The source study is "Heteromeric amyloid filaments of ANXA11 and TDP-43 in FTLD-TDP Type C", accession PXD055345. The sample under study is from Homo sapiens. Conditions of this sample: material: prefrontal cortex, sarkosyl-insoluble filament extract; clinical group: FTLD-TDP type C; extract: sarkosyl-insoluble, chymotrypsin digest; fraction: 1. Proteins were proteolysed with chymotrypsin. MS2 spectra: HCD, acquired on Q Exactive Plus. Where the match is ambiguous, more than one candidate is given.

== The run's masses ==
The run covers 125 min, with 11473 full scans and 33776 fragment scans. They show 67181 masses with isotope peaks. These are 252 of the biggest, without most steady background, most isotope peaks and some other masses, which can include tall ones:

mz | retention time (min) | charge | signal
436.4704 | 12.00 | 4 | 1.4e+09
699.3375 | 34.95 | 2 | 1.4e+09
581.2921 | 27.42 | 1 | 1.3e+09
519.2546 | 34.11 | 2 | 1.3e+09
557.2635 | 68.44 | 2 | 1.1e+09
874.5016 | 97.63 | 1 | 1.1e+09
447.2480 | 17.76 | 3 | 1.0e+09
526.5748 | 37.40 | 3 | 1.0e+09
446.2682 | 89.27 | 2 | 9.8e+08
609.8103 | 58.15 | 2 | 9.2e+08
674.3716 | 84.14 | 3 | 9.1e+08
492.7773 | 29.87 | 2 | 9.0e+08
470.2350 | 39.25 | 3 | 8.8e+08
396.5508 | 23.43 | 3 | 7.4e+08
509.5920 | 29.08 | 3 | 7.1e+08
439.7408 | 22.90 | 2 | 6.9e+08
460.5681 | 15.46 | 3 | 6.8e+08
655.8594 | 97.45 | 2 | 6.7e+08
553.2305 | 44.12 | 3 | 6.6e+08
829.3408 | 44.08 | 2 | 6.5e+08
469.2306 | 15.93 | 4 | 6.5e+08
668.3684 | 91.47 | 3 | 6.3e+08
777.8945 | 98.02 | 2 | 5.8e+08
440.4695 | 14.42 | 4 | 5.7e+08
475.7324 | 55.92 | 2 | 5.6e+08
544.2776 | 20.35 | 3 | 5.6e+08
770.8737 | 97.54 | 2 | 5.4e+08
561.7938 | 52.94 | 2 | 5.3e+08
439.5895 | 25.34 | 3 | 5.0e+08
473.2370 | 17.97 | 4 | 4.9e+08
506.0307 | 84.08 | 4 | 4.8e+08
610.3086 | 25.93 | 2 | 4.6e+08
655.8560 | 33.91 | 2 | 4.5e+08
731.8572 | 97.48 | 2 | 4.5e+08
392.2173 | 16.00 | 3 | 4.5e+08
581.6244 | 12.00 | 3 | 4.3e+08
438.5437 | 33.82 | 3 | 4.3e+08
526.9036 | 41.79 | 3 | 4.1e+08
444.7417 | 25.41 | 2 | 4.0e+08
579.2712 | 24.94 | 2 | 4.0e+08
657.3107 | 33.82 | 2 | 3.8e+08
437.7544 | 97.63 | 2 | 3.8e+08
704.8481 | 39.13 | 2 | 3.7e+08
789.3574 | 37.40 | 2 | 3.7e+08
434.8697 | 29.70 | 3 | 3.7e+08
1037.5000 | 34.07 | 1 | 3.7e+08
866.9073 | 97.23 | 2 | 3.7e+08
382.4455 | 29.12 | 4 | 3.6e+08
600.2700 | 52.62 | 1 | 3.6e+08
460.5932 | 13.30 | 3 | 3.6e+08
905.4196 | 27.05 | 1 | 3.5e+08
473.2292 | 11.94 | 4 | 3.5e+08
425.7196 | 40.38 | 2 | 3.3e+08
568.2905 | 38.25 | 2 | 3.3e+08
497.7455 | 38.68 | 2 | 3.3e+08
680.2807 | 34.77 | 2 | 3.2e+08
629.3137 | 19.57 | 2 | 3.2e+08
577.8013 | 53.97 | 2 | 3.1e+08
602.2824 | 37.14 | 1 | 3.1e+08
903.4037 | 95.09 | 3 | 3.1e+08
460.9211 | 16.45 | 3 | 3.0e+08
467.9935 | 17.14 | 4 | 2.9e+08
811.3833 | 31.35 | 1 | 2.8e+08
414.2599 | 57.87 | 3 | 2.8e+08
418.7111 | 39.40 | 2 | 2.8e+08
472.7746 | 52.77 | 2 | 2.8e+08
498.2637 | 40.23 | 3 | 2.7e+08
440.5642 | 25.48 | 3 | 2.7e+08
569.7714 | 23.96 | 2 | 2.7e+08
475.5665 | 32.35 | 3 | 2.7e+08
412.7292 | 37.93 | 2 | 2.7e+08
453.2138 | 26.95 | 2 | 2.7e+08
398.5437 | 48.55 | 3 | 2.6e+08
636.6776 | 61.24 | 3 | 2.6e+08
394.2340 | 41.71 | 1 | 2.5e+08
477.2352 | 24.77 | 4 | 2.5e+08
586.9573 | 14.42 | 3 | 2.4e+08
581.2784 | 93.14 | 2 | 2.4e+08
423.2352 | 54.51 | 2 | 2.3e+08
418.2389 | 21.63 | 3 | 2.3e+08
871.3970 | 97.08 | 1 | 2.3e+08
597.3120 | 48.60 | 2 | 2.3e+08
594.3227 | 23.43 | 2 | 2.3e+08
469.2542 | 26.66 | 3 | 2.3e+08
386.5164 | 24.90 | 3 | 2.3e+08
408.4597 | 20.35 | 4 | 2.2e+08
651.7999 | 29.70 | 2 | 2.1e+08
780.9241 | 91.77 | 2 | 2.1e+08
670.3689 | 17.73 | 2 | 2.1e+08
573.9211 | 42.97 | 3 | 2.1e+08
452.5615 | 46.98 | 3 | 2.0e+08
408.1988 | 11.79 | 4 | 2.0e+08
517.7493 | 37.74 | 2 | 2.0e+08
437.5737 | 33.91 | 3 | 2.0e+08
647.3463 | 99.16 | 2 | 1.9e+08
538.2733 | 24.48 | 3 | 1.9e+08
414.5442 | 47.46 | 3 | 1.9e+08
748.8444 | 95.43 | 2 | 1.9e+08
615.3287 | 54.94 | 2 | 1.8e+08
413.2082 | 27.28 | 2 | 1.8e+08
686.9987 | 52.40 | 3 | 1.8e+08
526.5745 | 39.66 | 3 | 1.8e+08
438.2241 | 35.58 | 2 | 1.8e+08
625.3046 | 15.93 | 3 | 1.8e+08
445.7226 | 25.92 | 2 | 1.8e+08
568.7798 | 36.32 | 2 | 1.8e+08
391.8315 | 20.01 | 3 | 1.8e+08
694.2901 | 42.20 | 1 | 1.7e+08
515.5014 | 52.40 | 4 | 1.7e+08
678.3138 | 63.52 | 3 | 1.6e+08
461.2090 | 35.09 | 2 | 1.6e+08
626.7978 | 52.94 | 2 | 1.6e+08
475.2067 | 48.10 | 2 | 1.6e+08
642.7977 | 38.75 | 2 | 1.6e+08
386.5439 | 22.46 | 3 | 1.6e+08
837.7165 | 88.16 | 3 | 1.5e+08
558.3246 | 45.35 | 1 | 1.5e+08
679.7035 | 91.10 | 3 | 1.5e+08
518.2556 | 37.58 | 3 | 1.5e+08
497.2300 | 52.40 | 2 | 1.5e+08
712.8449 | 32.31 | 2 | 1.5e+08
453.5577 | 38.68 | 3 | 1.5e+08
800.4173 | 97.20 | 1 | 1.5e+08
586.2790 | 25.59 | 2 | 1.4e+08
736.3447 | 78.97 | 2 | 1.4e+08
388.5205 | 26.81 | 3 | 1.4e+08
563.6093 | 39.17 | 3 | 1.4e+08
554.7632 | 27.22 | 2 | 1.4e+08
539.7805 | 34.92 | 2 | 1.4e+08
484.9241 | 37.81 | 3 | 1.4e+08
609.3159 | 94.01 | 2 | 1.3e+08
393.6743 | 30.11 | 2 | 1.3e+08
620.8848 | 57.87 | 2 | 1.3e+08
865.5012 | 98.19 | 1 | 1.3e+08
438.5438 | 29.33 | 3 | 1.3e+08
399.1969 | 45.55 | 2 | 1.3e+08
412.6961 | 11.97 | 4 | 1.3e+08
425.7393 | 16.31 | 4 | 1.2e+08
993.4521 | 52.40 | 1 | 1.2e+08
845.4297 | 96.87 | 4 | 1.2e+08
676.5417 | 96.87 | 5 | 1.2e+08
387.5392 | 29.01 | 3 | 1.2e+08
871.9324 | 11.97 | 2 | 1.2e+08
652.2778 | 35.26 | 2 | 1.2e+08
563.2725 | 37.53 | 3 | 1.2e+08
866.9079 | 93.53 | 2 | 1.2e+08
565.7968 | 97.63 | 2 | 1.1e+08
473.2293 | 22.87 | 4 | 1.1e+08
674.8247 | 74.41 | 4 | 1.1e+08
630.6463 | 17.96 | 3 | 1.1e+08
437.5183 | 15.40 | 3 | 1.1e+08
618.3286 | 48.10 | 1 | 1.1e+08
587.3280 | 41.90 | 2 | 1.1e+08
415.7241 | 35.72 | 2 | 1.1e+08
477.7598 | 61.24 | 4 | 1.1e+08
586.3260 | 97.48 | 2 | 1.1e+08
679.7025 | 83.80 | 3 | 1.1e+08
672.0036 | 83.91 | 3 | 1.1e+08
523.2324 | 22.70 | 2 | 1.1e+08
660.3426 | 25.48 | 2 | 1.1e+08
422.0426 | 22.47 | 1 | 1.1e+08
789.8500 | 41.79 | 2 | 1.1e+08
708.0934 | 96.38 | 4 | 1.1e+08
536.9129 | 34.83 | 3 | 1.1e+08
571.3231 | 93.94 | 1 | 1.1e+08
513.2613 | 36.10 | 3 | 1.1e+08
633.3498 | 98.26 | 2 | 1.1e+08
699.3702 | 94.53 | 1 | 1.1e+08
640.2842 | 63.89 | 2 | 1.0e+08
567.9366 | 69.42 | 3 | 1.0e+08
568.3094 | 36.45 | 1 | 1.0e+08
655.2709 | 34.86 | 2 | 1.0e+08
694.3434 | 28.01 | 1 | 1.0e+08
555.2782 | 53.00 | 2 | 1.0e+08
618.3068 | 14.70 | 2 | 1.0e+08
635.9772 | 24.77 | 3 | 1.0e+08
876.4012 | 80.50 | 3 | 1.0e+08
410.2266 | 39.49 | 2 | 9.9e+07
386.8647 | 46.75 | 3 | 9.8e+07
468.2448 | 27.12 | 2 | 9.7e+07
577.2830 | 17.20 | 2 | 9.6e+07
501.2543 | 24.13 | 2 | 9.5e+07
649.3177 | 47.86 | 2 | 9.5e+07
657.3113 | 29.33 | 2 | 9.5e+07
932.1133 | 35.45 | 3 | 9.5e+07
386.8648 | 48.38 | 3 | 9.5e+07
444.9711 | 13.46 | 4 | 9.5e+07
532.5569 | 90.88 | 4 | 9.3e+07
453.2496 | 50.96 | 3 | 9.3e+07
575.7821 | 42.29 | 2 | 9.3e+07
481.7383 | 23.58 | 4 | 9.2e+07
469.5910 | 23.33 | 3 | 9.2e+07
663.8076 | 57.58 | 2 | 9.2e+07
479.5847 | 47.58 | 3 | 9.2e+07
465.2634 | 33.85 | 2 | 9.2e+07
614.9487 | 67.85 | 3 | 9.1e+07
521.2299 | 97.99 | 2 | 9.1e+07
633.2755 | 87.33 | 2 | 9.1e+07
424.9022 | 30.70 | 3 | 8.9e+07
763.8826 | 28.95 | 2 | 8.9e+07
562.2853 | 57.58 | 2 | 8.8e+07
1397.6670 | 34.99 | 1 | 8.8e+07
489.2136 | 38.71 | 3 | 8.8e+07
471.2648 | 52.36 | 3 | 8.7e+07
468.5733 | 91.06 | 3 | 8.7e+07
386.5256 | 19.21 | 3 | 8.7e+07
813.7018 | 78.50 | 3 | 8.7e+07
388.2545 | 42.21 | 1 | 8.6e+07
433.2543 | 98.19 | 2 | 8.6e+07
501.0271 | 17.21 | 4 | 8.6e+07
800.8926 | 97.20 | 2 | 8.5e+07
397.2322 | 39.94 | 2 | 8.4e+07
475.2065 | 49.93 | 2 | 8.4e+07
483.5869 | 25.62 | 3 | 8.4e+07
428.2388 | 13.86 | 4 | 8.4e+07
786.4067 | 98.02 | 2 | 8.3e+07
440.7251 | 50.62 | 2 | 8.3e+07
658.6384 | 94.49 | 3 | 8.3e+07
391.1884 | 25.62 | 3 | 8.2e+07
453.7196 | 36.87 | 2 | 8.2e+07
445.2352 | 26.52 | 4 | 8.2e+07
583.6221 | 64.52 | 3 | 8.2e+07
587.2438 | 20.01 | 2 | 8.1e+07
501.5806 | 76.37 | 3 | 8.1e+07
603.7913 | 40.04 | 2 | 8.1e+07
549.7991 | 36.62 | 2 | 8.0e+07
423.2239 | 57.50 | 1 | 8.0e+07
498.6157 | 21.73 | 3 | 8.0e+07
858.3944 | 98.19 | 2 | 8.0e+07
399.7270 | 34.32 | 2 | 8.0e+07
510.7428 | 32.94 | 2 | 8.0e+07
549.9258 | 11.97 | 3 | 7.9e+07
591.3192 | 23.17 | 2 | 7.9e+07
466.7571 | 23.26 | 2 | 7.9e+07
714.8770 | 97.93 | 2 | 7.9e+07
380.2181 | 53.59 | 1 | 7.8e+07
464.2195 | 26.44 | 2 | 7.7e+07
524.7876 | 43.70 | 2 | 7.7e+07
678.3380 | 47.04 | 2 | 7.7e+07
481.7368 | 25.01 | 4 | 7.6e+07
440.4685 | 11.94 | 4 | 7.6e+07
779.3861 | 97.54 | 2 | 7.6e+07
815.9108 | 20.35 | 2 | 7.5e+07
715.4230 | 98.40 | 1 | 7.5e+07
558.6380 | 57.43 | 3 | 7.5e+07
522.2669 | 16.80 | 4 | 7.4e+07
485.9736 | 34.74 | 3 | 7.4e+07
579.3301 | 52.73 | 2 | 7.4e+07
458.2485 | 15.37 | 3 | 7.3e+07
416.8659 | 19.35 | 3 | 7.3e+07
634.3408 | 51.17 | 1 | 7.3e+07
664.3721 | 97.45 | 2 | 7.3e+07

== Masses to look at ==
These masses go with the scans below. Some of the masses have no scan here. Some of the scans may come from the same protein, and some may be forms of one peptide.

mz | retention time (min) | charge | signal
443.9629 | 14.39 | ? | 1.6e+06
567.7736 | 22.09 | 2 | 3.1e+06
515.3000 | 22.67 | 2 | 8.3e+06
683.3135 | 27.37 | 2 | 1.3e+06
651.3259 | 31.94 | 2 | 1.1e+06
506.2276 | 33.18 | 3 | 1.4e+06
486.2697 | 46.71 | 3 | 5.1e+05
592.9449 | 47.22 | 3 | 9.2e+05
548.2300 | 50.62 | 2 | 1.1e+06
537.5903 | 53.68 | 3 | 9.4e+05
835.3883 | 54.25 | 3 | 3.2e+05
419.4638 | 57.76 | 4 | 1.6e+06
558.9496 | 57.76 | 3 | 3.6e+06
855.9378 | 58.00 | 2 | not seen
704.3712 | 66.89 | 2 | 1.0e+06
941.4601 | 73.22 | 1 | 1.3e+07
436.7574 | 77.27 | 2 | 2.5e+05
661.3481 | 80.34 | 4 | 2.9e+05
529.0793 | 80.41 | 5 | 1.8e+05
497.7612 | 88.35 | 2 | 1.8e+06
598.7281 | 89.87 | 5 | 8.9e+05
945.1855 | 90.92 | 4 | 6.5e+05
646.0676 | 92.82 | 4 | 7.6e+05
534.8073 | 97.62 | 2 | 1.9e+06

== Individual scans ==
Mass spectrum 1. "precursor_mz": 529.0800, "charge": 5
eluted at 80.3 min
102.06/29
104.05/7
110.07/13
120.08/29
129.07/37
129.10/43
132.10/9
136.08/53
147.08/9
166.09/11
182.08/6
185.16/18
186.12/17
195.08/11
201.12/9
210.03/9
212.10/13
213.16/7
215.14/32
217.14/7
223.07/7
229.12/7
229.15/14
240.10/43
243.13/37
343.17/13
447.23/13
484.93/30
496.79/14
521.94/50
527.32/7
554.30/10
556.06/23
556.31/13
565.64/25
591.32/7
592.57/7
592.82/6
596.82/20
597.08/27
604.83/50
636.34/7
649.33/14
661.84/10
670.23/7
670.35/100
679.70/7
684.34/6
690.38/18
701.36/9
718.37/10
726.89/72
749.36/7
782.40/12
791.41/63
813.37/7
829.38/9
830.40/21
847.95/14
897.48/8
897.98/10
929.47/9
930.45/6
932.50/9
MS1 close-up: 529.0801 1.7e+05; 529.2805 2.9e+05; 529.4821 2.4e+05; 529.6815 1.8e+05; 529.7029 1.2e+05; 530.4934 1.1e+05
First choice: EQYGKIEVIEIMTDRGSGKKRGF (confidence 90%)
Protein: Heterogeneous nuclear ribonucleoprotein A1 (HNRNPA1, P09651) (or a close relative)
Fragment assignments:
166.09  y1
496.79  y9^2+
554.30  y10^2+
604.83  y11^2+
670.35  y12^2+
447.23  y12^3+
726.89  y13^2+
484.93  y13^3+
791.41  y14^2+
847.95  y15^2+
565.64  y15^3+
897.48  y16^2+
661.84  y12-17^2+
718.37  y13-17^2+
782.40  y14-18^2+
240.10  b2-18
701.36  b6-18
830.40  b7-18
929.47  b8-18
930.45  b8-17
102.06  a1
185.16  internal VI-28
186.12  internal GK
201.12  internal EV-28
213.16  internal VI
215.14  internal IE-28
229.12  internal EV
243.13  internal IE
104.05  M immonium
120.08  F immonium
136.08  Y immonium
897.98  y16^2+ isotope

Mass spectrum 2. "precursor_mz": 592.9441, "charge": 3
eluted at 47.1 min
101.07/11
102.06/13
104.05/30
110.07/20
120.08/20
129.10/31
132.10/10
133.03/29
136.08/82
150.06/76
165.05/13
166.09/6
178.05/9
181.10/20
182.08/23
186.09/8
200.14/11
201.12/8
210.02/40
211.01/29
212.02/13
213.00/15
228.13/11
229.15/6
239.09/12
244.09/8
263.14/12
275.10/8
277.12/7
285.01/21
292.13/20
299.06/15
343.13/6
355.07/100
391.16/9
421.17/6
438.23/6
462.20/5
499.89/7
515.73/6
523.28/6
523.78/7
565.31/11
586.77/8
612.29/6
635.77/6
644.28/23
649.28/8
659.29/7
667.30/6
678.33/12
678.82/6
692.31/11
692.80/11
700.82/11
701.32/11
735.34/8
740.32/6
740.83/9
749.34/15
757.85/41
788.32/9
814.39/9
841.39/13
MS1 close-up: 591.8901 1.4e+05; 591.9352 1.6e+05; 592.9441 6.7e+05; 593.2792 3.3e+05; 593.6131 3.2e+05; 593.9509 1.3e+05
First choice: YQETHEKQQDLNIM (confidence 99%)
Protein: Microtubule-associated protein 1B (MAP1B, P46821)
Fragment assignments:
150.06  y1
263.14  y2
292.13  b2
421.17  b3
659.29  b5
788.32  b6
586.77  b9^2+
644.28  b10^2+
700.82  b11^2+
757.85  b12^2+
814.39  b13^2+
275.10  b2-17
635.77  b10-17^2+
692.31  b11-17^2+
749.34  b12-17^2+
101.07  Q immonium
102.06  E immonium
104.05  M immonium
110.07  H immonium
136.08  Y immonium

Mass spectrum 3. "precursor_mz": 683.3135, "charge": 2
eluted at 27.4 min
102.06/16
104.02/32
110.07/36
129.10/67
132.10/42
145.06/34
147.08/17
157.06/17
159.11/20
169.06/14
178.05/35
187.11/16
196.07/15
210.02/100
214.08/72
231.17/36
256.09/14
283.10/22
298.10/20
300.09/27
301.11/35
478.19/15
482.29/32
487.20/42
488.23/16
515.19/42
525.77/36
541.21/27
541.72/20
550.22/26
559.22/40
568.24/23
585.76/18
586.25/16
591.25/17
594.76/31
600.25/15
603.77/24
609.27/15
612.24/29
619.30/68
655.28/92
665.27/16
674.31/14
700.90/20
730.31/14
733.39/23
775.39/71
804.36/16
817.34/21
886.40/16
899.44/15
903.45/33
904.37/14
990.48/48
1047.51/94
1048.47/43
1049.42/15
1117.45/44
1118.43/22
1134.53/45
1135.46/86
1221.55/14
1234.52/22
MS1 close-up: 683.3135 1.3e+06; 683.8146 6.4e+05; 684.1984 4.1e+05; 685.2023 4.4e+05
First choice: GSSSGSQGREDSVL (confidence 99%)
Protein: Disks large homolog 4 (DLG4, P78352)
Fragment assignments:
132.10  y1
231.17  y2
775.39  y7
903.45  y8
990.48  y9
1047.51  y10
1134.53  y11
145.06  b2
804.36  b9
1135.46  b12
568.24  b12^2+
1234.52  b13
214.08  b3-18
301.11  b4-18
1117.45  b12-18
1118.43  b12-17
559.22  b12-18^2+
674.31  precursor-18^2+
159.11  internal SV-28
187.11  internal SV
102.06  E immonium

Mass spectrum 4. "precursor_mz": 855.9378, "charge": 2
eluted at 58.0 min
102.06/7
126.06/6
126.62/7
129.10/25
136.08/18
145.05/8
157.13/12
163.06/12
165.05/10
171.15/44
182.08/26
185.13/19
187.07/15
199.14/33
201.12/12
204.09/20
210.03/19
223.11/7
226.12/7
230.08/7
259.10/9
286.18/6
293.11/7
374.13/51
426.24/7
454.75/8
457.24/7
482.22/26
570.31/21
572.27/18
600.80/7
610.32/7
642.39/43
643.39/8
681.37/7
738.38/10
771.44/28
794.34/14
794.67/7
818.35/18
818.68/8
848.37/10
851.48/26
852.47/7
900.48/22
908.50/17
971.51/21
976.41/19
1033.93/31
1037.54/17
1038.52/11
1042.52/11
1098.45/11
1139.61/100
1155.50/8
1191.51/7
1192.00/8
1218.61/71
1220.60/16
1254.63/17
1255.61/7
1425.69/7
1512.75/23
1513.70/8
First choice: VVSGNDPAAEEPSRAVL (confidence 99%)
Protein: Microtubule-associated protein 1B (MAP1B, P46821)
Fragment assignments:
642.39  y6
771.44  y7
900.48  y8
971.51  y9
1139.61  y11
570.31  y11^2+
1254.63  y12
1425.69  y14
199.14  b2
286.18  b3
457.24  b5
572.27  b6
171.15  a2
259.10  internal SGN
374.13  internal SGND
102.06  E immonium

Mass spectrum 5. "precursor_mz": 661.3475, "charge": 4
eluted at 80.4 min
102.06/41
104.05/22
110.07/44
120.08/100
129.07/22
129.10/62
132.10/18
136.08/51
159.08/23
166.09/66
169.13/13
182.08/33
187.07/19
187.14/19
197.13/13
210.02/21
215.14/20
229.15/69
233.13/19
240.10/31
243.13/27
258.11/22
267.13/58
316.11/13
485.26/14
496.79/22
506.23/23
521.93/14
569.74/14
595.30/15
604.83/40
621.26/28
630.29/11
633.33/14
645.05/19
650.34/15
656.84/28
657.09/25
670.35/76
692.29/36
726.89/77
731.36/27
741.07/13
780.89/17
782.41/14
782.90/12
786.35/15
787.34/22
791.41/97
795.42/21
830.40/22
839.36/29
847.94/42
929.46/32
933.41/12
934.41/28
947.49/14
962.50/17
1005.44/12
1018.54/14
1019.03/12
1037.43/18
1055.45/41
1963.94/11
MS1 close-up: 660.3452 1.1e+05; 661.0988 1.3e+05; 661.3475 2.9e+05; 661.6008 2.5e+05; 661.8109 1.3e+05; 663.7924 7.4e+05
First choice: EQYGKIEVIEIMTDRGSGKKRGF at M+1 (confidence 90%)
Protein: Heterogeneous nuclear ribonucleoprotein A1 (HNRNPA1, P09651) (or a close relative)
Fragment assignments:
166.09  y1
496.79  y9^2+
604.83  y11^2+
670.35  y12^2+
726.89  y13^2+
791.41  y14^2+
847.94  y15^2+
1018.54  y18^2+
741.07  y20^3+
795.42  y21^3+
258.11  b2
947.49  b8
595.30  b10^2+
782.41  y14-18^2+
782.90  y14-17^2+
240.10  b2-18
830.40  b7-18
929.46  b8-18
102.06  a1
656.84  precursor-17^4+
215.14  internal IE-28
243.13  internal IE
104.05  M immonium
120.08  F immonium
136.08  Y immonium

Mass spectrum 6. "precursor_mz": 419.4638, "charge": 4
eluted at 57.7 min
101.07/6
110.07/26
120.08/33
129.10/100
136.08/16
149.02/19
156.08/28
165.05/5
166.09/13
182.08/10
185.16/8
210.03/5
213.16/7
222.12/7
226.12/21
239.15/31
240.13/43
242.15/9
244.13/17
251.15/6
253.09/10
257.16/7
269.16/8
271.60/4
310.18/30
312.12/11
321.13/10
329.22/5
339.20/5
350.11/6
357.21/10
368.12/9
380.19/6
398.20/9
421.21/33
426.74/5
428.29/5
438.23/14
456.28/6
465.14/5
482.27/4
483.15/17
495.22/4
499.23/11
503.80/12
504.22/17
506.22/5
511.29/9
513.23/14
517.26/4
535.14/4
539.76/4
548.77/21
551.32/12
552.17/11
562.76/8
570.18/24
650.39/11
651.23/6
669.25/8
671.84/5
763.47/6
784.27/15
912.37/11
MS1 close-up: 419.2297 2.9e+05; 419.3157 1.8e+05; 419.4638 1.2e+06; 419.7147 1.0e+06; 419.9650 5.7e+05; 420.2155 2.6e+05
First choice: DDHDSVDKIVIQKY (confidence 99%)
Protein: Heterogeneous nuclear ribonucleoprotein A1 (HNRNPA1, P09651) (or a close relative)
Fragment assignments:
182.08  y1
310.18  y2
438.23  y3
551.32  y4
650.39  y5
763.47  y6
503.80  y8^2+
482.27  y12^3+
368.12  b3
483.15  b4
570.18  b5
669.25  b6
784.27  b7
912.37  b8
513.23  b9^2+
562.76  b10^2+
421.21  y3-17
350.11  b3-18
465.14  b4-18
552.17  b5-18
651.23  b6-18
504.22  b9-18^2+
357.21  internal DKI
456.28  internal VDKI
101.07  Q immonium
110.07  H immonium
136.08  Y immonium

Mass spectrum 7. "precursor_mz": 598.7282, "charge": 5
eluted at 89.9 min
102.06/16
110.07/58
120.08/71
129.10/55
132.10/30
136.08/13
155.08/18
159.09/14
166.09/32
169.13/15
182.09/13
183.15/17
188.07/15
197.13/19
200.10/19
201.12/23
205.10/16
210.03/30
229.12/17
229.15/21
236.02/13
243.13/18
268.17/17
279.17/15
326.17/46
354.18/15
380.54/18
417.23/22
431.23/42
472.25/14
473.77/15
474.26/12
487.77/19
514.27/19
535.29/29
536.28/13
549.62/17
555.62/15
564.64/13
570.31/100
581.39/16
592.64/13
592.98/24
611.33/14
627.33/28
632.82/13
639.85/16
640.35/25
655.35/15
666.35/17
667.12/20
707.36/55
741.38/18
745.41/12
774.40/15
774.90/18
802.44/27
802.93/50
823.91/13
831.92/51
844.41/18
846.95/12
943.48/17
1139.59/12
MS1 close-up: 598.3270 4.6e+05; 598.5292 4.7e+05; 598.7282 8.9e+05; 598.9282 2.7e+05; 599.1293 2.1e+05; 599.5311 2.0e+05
First choice: QAILEENKEKLPLDINPVVHPHGHIF at M+2 (confidence 85%)
Protein: Tubulin--tyrosine ligase-like protein 12 (TTLL12, Q14166)
Fragment assignments:
166.09  y1
279.17  y2
707.36  y6
354.18  y6^2+
844.41  y7
943.48  y8
472.25  y8^2+
1139.59  y10
570.31  y10^2+
380.54  y10^3+
627.33  y11^2+
741.38  y13^2+
564.64  y15^3+
200.10  b2
182.09  b2-18
666.35  b6-18
639.85  b11-18^2+
640.35  b11-17^2+
745.41  b13-17^2+
802.44  b14-18^2+
802.93  b14-17^2+
169.13  internal PV-28
197.13  internal PV
201.12  internal LD-28
229.12  internal LD
243.13  internal LE
326.17  internal PLD
102.06  E immonium
110.07  H immonium
120.08  F immonium

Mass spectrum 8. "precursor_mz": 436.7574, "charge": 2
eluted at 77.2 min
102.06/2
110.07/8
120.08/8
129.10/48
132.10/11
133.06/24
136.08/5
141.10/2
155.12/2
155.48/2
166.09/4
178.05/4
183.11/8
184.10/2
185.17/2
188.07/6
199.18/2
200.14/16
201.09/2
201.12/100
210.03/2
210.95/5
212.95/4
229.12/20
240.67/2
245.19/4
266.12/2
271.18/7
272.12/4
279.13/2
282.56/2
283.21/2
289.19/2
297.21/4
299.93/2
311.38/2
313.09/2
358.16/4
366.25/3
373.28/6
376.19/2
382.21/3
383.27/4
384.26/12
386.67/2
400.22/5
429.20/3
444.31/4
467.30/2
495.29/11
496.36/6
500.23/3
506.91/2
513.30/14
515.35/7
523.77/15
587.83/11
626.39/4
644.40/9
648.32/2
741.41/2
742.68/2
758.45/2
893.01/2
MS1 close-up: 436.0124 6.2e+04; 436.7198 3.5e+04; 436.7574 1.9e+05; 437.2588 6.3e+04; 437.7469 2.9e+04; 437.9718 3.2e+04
First choice: DLEAALKL (confidence 40%); DLEAAKIL (confidence 40%)
More than one sequence is compatible with the scan.
Fragment assignments (best match):
132.10  y1
373.28  y3
444.31  y4
515.35  y5
644.40  y6
229.12  b2
358.16  b3
429.20  b4
500.23  b5
741.41  b7
626.39  y6-18
201.12  a2
272.12  internal EAA
384.26  internal AALK
102.06  E immonium

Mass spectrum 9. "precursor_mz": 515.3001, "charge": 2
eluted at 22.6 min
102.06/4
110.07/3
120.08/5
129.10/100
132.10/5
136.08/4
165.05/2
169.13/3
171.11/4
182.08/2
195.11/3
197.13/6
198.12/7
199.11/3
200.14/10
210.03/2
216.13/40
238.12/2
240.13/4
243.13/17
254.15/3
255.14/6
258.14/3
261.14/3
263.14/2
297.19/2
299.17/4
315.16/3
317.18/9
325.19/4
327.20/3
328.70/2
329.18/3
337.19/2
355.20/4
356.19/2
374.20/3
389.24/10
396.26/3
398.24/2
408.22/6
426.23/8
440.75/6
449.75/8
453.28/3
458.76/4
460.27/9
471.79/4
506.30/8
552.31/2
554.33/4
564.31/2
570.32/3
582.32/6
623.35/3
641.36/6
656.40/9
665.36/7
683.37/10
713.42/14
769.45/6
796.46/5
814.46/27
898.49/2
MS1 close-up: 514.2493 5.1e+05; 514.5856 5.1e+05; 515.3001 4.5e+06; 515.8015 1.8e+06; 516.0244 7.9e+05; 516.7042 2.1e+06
First choice: SKTGPVAKEL (confidence 99%)
Protein: Adenylyl cyclase-associated protein 1 (CAP1, Q01518)
Fragment assignments:
132.10  y1
261.14  y2
389.24  y3
460.27  y4
656.40  y6
328.70  y6^2+
713.42  y7
814.46  y8
471.79  y9^2+
216.13  b2
317.18  b3
374.20  b4
570.32  b6
641.36  b7
769.45  b8
898.49  b9
449.75  b9^2+
243.13  y2-18
796.46  y8-18
198.12  b2-18
199.11  b2-17
299.17  b3-18
356.19  b4-18
552.31  b6-18
623.35  b7-18
440.75  b9-18^2+
506.30  precursor-18^2+
169.13  internal PV-28
171.11  internal VA
197.13  internal PV
200.14  internal AK
240.13  internal KE-18
254.15  internal GPV
258.14  internal KE
325.19  internal GPVA
329.18  internal AKE
355.20  internal TGPV
396.26  internal PVAK
102.06  E immonium

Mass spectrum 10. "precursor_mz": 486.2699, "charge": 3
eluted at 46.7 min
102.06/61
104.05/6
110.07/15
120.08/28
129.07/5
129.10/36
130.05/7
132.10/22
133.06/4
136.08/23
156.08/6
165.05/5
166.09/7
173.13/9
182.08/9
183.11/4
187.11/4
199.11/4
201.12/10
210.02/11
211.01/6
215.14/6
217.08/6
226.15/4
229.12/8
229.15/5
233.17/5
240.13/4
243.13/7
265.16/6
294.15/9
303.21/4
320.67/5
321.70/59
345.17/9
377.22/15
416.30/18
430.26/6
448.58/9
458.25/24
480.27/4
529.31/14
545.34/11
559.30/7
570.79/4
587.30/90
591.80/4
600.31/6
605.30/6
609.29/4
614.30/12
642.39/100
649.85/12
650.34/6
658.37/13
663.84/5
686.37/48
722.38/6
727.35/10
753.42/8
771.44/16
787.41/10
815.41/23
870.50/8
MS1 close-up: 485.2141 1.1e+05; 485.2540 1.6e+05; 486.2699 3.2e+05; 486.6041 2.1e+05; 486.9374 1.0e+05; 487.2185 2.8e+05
First choice: RGMIEVEPEKRL (confidence 99%)
Protein: Serine/threonine-protein kinase BRSK1 (BRSK1, Q8TDC3)
Fragment assignments:
132.10  y1
416.30  y3
545.34  y4
642.39  y5
321.70  y5^2+
771.44  y6
870.50  y7
345.17  b3
458.25  b4
587.30  b5
294.15  b5^2+
686.37  b6
815.41  b7
753.42  y6-18
377.22  y6-18^2+
430.26  a4
658.37  a6
787.41  a7
480.27  precursor-18^3+
201.12  internal EV-28
215.14  internal IE-28
229.12  internal EV
243.13  internal IE
102.06  E immonium
104.05  M immonium

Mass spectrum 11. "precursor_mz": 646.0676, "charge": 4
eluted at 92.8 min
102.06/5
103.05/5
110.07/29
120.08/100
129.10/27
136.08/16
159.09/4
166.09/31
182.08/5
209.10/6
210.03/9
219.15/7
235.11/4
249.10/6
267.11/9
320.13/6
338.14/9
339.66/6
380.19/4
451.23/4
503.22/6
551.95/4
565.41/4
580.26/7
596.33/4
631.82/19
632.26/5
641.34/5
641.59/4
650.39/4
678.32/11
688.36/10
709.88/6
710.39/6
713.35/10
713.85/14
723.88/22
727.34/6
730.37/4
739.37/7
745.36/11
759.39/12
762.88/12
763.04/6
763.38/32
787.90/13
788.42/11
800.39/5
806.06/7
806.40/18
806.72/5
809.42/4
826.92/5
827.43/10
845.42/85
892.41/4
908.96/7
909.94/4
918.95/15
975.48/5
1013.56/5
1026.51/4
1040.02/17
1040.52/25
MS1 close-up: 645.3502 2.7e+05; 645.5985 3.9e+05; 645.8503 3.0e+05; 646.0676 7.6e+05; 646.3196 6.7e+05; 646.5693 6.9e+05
First choice: FVTREVMQRDIAAGDFIEHAEF (confidence 99%)
Protein: Guanylate kinase (GUK1, Q16774)
Fragment assignments:
166.09  y1
503.22  y4
632.26  y5
745.36  y6
892.41  y7
631.82  b10^2+
688.36  b11^2+
723.88  b12^2+
759.39  b13^2+
787.90  b14^2+
845.42  b15^2+
918.95  b16^2+
975.48  b17^2+
1040.02  b18^2+
739.37  b19^3+
763.04  b20^3+
806.06  b21^3+
727.34  y6-18
909.94  b16-18^2+
219.15  a2
209.10  internal HA
249.10  internal EH-18
267.11  internal EH
320.13  internal EHA-18
338.14  internal EHA
380.19  internal IEH
451.23  internal IEHA
102.06  E immonium
110.07  H immonium
120.08  F immonium
806.40  b21^3+ isotope
1040.52  b18^2+ isotope

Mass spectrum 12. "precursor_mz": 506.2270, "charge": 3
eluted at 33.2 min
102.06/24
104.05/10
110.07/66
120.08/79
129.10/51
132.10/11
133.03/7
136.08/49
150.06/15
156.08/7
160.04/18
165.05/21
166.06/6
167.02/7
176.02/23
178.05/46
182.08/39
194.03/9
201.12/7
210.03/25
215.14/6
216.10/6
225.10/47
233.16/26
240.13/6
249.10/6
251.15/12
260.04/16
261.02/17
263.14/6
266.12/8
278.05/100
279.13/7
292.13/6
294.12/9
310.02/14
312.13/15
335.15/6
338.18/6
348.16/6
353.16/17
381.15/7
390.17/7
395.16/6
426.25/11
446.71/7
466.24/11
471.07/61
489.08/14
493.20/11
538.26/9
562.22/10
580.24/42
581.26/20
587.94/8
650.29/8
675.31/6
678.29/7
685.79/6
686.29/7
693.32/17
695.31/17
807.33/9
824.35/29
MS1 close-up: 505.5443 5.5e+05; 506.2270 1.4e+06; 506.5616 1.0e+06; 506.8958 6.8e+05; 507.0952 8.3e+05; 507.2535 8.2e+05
First choice: SQHLDNEISHSSY (confidence 99%)
Protein: Disks large homolog 4 (DLG4, P78352)
Fragment assignments:
182.08  y1
493.20  y4
580.24  y5
693.32  y6
216.10  b2
353.16  b3
466.24  b4
695.31  b6
348.16  b6^2+
824.35  b7
562.22  y5-18
675.31  y6-18
335.15  b3-18
678.29  b6-17
807.33  b7-17
294.12  internal SHS-18
312.13  internal SHS
338.18  internal ISH
102.06  E immonium
110.07  H immonium
136.08  Y immonium

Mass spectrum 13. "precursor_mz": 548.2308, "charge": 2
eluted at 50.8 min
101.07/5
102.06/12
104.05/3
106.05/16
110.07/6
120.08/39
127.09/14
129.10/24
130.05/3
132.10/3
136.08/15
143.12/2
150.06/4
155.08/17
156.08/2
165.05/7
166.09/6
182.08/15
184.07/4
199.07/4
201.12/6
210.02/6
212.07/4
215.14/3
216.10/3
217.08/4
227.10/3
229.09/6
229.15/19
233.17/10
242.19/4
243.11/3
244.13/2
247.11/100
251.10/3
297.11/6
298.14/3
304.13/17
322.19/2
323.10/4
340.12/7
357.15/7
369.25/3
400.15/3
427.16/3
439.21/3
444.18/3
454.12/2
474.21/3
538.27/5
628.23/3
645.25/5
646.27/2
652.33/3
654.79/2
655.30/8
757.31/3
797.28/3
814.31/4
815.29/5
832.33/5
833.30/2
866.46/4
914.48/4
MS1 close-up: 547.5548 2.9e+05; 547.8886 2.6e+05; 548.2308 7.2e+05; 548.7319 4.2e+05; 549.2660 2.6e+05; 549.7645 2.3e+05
First choice: NNQSSNFGPM (confidence 99%)
Protein: Heterogeneous nuclear ribonucleoprotein A1 (HNRNPA1, P09651) (or a close relative)
Fragment assignments:
150.06  y1
247.11  y2
304.13  y3
229.09  b2
357.15  b3
444.18  b4
645.25  b6
212.07  b2-17
340.12  b3-17
427.16  b4-17
628.23  b6-17
832.33  b8-17
127.09  internal GP-28
155.08  internal GP
216.10  internal QS
243.11  internal NQ
101.07  Q immonium
104.05  M immonium
120.08  F immonium

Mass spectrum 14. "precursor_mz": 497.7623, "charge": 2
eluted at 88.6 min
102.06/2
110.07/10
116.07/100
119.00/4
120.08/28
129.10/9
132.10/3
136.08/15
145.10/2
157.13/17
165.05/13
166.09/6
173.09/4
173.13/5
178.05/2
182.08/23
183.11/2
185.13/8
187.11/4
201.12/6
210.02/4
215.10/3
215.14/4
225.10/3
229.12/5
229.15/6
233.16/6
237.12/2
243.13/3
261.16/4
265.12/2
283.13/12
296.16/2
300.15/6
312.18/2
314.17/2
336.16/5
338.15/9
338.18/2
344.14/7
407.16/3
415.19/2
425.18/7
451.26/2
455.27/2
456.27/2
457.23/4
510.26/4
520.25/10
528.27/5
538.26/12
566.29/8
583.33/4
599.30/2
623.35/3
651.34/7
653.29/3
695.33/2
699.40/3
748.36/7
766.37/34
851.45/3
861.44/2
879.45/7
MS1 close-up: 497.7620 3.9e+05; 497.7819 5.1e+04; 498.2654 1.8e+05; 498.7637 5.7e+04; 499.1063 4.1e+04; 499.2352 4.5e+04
First choice: AEHSLLDLP (confidence 98%)
Protein: Ceramide-1-phosphate transfer protein (CPTP, Q5TA50)
Fragment assignments:
116.07  y1
229.15  y2
338.15  b3
425.18  b4
538.26  b5
651.34  b6
766.37  b7
879.45  b8
407.16  b4-18
520.25  b5-18
748.36  b7-18
861.44  b8-18
173.09  a2
510.26  a5
623.35  a6
173.13  internal SL-28
183.11  internal SL-18
201.12  internal SL
225.10  internal HS
229.12  internal LD
338.18  internal HSL
451.26  internal HSLL
102.06  E immonium
110.07  H immonium

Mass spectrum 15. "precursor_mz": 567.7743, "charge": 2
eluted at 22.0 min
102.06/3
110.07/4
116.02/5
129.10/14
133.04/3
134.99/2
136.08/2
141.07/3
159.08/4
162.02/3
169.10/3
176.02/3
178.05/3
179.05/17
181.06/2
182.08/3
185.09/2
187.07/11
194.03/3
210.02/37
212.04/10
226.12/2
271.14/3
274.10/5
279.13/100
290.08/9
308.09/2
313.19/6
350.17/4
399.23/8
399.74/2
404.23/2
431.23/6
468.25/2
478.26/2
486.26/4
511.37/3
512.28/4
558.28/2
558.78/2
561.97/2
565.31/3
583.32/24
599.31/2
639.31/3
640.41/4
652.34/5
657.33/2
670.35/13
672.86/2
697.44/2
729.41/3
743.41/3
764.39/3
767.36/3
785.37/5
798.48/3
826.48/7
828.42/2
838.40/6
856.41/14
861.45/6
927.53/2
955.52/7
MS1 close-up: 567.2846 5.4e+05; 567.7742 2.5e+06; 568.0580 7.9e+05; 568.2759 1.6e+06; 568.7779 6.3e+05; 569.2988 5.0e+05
First choice: ADSPSKAGAAPY (confidence 99%)
Protein: Adenylyl cyclase-associated protein 1 (CAP1, Q01518)
Fragment assignments:
182.08  y1
279.13  y2
350.17  y3
764.39  y8
861.45  y9
431.23  y9^2+
187.07  b2
274.10  b3
657.33  b7
785.37  b9
856.41  b10
639.31  b7-18
767.36  b9-18
838.40  b10-18
159.08  a2
828.42  a10
169.10  internal AP
185.09  internal SP
271.14  internal AGAA
313.19  internal PSK
512.28  internal PSKAGA
136.08  Y immonium

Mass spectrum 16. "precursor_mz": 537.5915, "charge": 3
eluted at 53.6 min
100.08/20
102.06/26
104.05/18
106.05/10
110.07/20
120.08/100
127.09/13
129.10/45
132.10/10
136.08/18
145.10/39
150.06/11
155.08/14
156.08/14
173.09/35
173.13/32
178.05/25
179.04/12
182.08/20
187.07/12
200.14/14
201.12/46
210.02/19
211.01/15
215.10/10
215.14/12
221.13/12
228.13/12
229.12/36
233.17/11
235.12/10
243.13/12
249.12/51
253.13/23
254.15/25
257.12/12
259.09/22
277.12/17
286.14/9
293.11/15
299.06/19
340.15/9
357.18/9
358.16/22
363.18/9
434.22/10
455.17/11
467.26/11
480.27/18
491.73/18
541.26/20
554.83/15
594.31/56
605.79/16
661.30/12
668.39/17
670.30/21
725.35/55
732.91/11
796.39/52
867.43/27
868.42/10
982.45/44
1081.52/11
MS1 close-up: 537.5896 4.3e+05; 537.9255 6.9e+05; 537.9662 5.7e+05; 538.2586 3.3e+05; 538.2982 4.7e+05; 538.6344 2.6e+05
First choice: ATVEEVDAAMNARPH (confidence 99%)
Protein: Heterogeneous nuclear ribonucleoprotein A1 (HNRNPA1, P09651) (or a close relative)
Fragment assignments:
156.08  y1
253.13  y2
480.27  y4
594.31  y5
725.35  y6
363.18  y6^2+
796.39  y7
867.43  y8
434.22  y8^2+
982.45  y9
491.73  y9^2+
1081.52  y10
541.26  y10^2+
605.79  y11^2+
670.30  y12^2+
173.09  b2
235.12  y2-18
661.30  y12-18^2+
155.08  b2-18
254.15  b3-18
145.10  a2
173.13  internal TV-28
187.07  internal DA
201.12  internal TV
215.10  internal VD
229.12  internal VE
259.09  internal EE
286.14  internal VDA
340.15  internal VEE-18
357.18  internal VDAA
358.16  internal VEE
102.06  E immonium
104.05  M immonium
110.07  H immonium

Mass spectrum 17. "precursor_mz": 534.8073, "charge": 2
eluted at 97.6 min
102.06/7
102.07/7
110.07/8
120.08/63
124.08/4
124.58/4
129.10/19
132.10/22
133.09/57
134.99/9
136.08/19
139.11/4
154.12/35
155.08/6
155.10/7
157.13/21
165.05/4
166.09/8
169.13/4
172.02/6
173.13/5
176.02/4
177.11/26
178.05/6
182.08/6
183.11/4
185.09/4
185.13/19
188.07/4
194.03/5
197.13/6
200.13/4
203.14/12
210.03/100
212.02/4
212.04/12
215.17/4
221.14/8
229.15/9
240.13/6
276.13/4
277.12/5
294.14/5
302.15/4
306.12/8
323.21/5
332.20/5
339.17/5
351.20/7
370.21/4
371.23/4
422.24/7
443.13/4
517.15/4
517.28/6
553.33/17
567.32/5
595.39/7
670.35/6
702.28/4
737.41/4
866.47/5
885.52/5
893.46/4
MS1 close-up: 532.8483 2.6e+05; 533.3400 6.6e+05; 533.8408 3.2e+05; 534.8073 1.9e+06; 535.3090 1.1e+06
First choice: ALFPSPGPVAL (confidence 95%)
Protein: Phospholipid scramblase 3 (PLSCR3, Q9NRY6)
Fragment assignments:
132.10  y1
203.14  y2
553.33  y6
185.13  b2
332.20  b3
670.35  b7
866.47  b9
157.13  a2
339.17  internal PSPG
351.20  internal PGPV
422.24  internal PGPVA
120.08  F immonium

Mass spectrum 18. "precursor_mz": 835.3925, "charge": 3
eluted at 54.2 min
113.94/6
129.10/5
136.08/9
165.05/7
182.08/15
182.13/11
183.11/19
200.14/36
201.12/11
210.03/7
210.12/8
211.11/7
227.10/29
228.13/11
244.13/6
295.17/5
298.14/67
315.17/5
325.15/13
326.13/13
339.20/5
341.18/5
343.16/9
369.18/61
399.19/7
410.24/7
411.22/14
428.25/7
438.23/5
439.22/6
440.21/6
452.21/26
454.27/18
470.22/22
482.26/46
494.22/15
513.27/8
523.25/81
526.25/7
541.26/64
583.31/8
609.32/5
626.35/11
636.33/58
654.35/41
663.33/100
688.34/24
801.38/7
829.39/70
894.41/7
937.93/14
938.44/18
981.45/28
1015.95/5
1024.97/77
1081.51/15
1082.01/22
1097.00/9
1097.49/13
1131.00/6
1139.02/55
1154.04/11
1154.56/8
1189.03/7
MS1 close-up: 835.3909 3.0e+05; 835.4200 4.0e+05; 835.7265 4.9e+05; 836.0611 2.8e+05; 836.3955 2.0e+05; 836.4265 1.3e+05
First choice: QVDISSSEGPEPSPRRDGSGGGGIY (confidence 99%)
Protein: Serine/threonine-protein kinase BRSK1 (BRSK1, Q8TDC3)
Fragment assignments:
182.08  y1
295.17  y2
523.25  y6
938.44  y10
688.34  y14^2+
801.38  y16^2+
937.93  y19^2+
981.45  y20^2+
1024.97  y21^2+
1081.51  y22^2+
1139.02  y23^2+
228.13  b2
343.16  b3
210.12  b2-18
211.11  b2-17
325.15  b3-18
326.13  b3-17
438.23  b4-18
439.22  b4-17
526.25  b5-17
1097.00  b23-17^2+
200.14  a2
315.17  a3
829.39  precursor-18^3+
183.11  internal IS-18
201.12  internal IS
227.10  internal PE
136.08  Y immonium
1082.01  y22^2+ isotope
1097.49  b23-17^2+ isotope

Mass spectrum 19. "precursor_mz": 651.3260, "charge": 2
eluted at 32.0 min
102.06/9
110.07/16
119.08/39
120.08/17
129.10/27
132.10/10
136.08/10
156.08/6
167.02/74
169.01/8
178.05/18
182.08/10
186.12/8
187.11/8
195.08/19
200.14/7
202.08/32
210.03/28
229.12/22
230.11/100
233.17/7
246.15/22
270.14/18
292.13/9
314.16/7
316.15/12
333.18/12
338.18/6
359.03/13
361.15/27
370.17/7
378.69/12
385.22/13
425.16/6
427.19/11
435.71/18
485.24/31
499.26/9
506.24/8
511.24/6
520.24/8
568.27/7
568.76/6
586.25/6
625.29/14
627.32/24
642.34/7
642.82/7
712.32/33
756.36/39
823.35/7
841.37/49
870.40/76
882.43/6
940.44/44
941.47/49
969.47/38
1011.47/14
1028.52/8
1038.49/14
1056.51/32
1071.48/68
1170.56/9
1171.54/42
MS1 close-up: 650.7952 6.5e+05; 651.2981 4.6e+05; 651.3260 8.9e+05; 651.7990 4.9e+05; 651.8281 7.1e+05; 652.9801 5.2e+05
First choice: RVENQENVSNL (confidence 99%)
Protein: Adenylyl cyclase-associated protein 1 (CAP1, Q01518)
Fragment assignments:
132.10  y1
246.15  y2
333.18  y3
385.22  b3
499.26  b4
627.32  b5
314.16  b5^2+
756.36  b6
378.69  b6^2+
870.40  b7
435.71  b7^2+
969.47  b8
485.24  b8^2+
1056.51  b9
1170.56  b10
229.12  y2-17
316.15  y3-17
370.17  b6-17^2+
427.19  b7-17^2+
1038.49  b9-18
520.24  b9-17^2+
1028.52  a9
102.06  E immonium
Probably mixed in: TQMVESGTERY, charge 2, m/z 650.80; its peaks: y1 182.08, b2 230.11, y2 338.18, b3 361.15, y4 568.27, y5 625.29, y6 712.32, y7 841.37, y8 940.44, y9 1071.48

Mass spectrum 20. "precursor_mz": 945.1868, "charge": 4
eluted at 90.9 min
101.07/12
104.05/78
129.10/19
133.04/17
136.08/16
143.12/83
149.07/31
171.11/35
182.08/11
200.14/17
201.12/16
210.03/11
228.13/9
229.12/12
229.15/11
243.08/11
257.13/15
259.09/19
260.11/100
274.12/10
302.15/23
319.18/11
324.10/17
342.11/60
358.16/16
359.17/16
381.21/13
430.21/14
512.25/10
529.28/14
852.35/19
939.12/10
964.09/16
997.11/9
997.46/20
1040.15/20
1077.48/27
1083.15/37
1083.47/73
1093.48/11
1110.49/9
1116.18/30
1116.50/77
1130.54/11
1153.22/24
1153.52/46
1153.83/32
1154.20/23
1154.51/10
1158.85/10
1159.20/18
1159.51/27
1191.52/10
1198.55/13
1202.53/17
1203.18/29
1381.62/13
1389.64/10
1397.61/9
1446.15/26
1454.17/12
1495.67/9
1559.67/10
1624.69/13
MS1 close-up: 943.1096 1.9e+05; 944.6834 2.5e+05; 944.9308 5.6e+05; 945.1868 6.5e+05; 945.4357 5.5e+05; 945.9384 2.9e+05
First choice: GIMQVEEVEEEEDEAAREVRKQQPN(deam)PGNELC(cam)Y at M+1 (confidence 50%); GIMQVEEVEEEEDEAAREVRKQ(deam)QPNPGNELC(cam)Y at M+1 (confidence 20%); GIMQVEEVEEEEDEAAREVRKQQ(deam)PNPGNELC(cam)Y at M+1 (confidence 15%)
Protein: Tubulin--tyrosine ligase-like protein 12 (TTLL12, Q14166)
Fragment assignments (best match):
182.08  y1
342.11  y2
852.35  y7
1130.54  y19^2+
1381.62  y23^2+
1446.15  y24^2+
1495.67  y25^2+
997.46  y25^3+
1624.69  y27^2+
1083.47  y27^3+
1116.50  y28^3+
1159.20  y29^3+
171.11  b2
302.15  b3
430.21  b4
529.28  b5
324.10  y2-18
512.25  b5-17
1454.17  b25-18^2+
143.12  a2
200.14  internal QV-28
201.12  internal VE-28
228.13  internal QV
229.12  internal VE
259.09  internal EE
260.11  internal MQ
274.12  internal LC(cam)
358.16  internal VEE
359.17  internal MQV
101.07  Q immonium
104.05  M immonium
133.04  C(cam) immonium
136.08  Y immonium

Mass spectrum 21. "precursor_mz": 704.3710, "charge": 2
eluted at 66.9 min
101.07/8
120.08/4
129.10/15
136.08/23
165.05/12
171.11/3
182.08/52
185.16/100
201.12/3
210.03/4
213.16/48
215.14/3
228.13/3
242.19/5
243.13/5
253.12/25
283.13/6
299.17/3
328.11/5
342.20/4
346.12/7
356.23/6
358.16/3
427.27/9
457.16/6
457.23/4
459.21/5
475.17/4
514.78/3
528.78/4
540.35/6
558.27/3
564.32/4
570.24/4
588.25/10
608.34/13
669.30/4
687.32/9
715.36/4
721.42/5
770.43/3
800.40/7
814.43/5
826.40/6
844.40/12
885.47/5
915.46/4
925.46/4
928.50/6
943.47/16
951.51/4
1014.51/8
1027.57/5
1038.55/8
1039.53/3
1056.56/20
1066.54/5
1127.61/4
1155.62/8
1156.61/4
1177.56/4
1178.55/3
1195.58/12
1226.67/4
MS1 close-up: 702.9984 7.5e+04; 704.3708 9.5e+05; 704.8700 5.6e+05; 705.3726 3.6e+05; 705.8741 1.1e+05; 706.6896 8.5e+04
First choice: VIEDTELKQVAY (confidence 99%)
Protein: Adenylyl cyclase-associated protein 1 (CAP1, Q01518)
Fragment assignments:
182.08  y1
253.12  y2
608.34  y5
721.42  y6
951.51  y8
1066.54  y9
1195.58  y10
213.16  b2
342.20  b3
457.23  b4
558.27  b5
687.32  b6
800.40  b7
928.50  b8
1056.56  b9
528.78  b9^2+
1155.62  b10
1226.67  b11
1177.56  y10-18
1178.55  y10-17
669.30  b6-18
1038.55  b9-18
1039.53  b9-17
185.16  a2
171.11  internal VA
215.14  internal IE-28
228.13  internal QV
242.19  internal LK
243.13  internal IE
299.17  internal QVA
328.11  internal EDT-18
346.12  internal EDT
356.23  internal KQV
358.16  internal IED
427.27  internal KQVA
459.21  internal IEDT
475.17  internal EDTE
101.07  Q immonium
136.08  Y immonium

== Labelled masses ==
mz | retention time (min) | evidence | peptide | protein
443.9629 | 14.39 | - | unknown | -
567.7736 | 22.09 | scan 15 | ADSPSKAGAAPY | CAP1
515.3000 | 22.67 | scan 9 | SKTGPVAKEL | CAP1
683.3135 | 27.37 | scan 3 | GSSSGSQGREDSVL | DLG4
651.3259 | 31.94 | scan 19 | RVENQENVSNL | CAP1
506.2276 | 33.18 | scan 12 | SQHLDNEISHSSY | DLG4
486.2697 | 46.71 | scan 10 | RGMIEVEPEKRL | BRSK1
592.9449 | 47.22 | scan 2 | YQETHEKQQDLNIM | MAP1B
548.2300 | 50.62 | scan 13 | NNQSSNFGPM | HNRNPA1 (or a close relative)
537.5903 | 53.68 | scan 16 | ATVEEVDAAMNARPH | HNRNPA1 (or a close relative)
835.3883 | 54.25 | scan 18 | QVDISSSEGPEPSPRRDGSGGGGIY | BRSK1
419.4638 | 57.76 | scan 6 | DDHDSVDKIVIQKY | HNRNPA1 (or a close relative)
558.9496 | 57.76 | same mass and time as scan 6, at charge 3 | DDHDSVDKIVIQKY | HNRNPA1 (or a close relative)
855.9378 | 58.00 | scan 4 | VVSGNDPAAEEPSRAVL | MAP1B
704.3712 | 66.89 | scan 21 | VIEDTELKQVAY | CAP1
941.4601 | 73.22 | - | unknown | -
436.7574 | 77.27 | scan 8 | DLEAALKL (only a guess) | -
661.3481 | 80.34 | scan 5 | EQYGKIEVIEIMTDRGSGKKRGF at M+1 | HNRNPA1 (or a close relative)
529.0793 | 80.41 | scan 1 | EQYGKIEVIEIMTDRGSGKKRGF | HNRNPA1 (or a close relative)
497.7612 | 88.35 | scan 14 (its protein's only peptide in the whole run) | AEHSLLDLP | CPTP (rests on one peptide)
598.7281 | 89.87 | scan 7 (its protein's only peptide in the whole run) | QAILEENKEKLPLDINPVVHPHGHIF at M+2 | TTLL12 (rests on one peptide)
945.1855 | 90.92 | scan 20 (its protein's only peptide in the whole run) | GIMQVEEVEEEEDEAAREVRKQQPN(deam)PGNELC(cam)Y at M+1 (uncertain) | TTLL12 (rests on one peptide)
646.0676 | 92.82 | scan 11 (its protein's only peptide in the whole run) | FVTREVMQRDIAAGDFIEHAEF | GUK1 (rests on one peptide)
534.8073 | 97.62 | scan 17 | ALFPSPGPVAL | PLSCR3

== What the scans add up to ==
- Scans 1, 5, 6, 13 and 16: 4 peptides of Heterogeneous nuclear ribonucleoprotein A1 (HNRNPA1, P09651). These scans cover residues 63-77, 126-148, 154-167 and 319-328 of its 372 residues. Each could also come from a close relative.
- Scans 2 and 4: 2 peptides of Microtubule-associated protein 1B (MAP1B, P46821). These scans cover residues 2386-2402 and 2433-2446 of its 2468 residues.
- Scans 3 and 12: 2 peptides of Disks large homolog 4 (DLG4, P78352). These scans cover residues 265-277 and 508-521 of its 724 residues.
- Scans 7 and 20: 2 peptides of Tubulin--tyrosine ligase-like protein 12 (TTLL12, Q14166). These scans cover residues 68-99 and 280-305 of its 644 residues.
- Scans 9, 15, 19 and 21: 4 peptides of Adenylyl cyclase-associated protein 1 (CAP1, Q01518). These scans cover residues 32-43, 208-217 and 330-352 of its 475 residues.
- Scans 10 and 18: 2 peptides of Serine/threonine-protein kinase BRSK1 (BRSK1, Q8TDC3). These scans cover residues 263-274 and 664-688 of its 778 residues.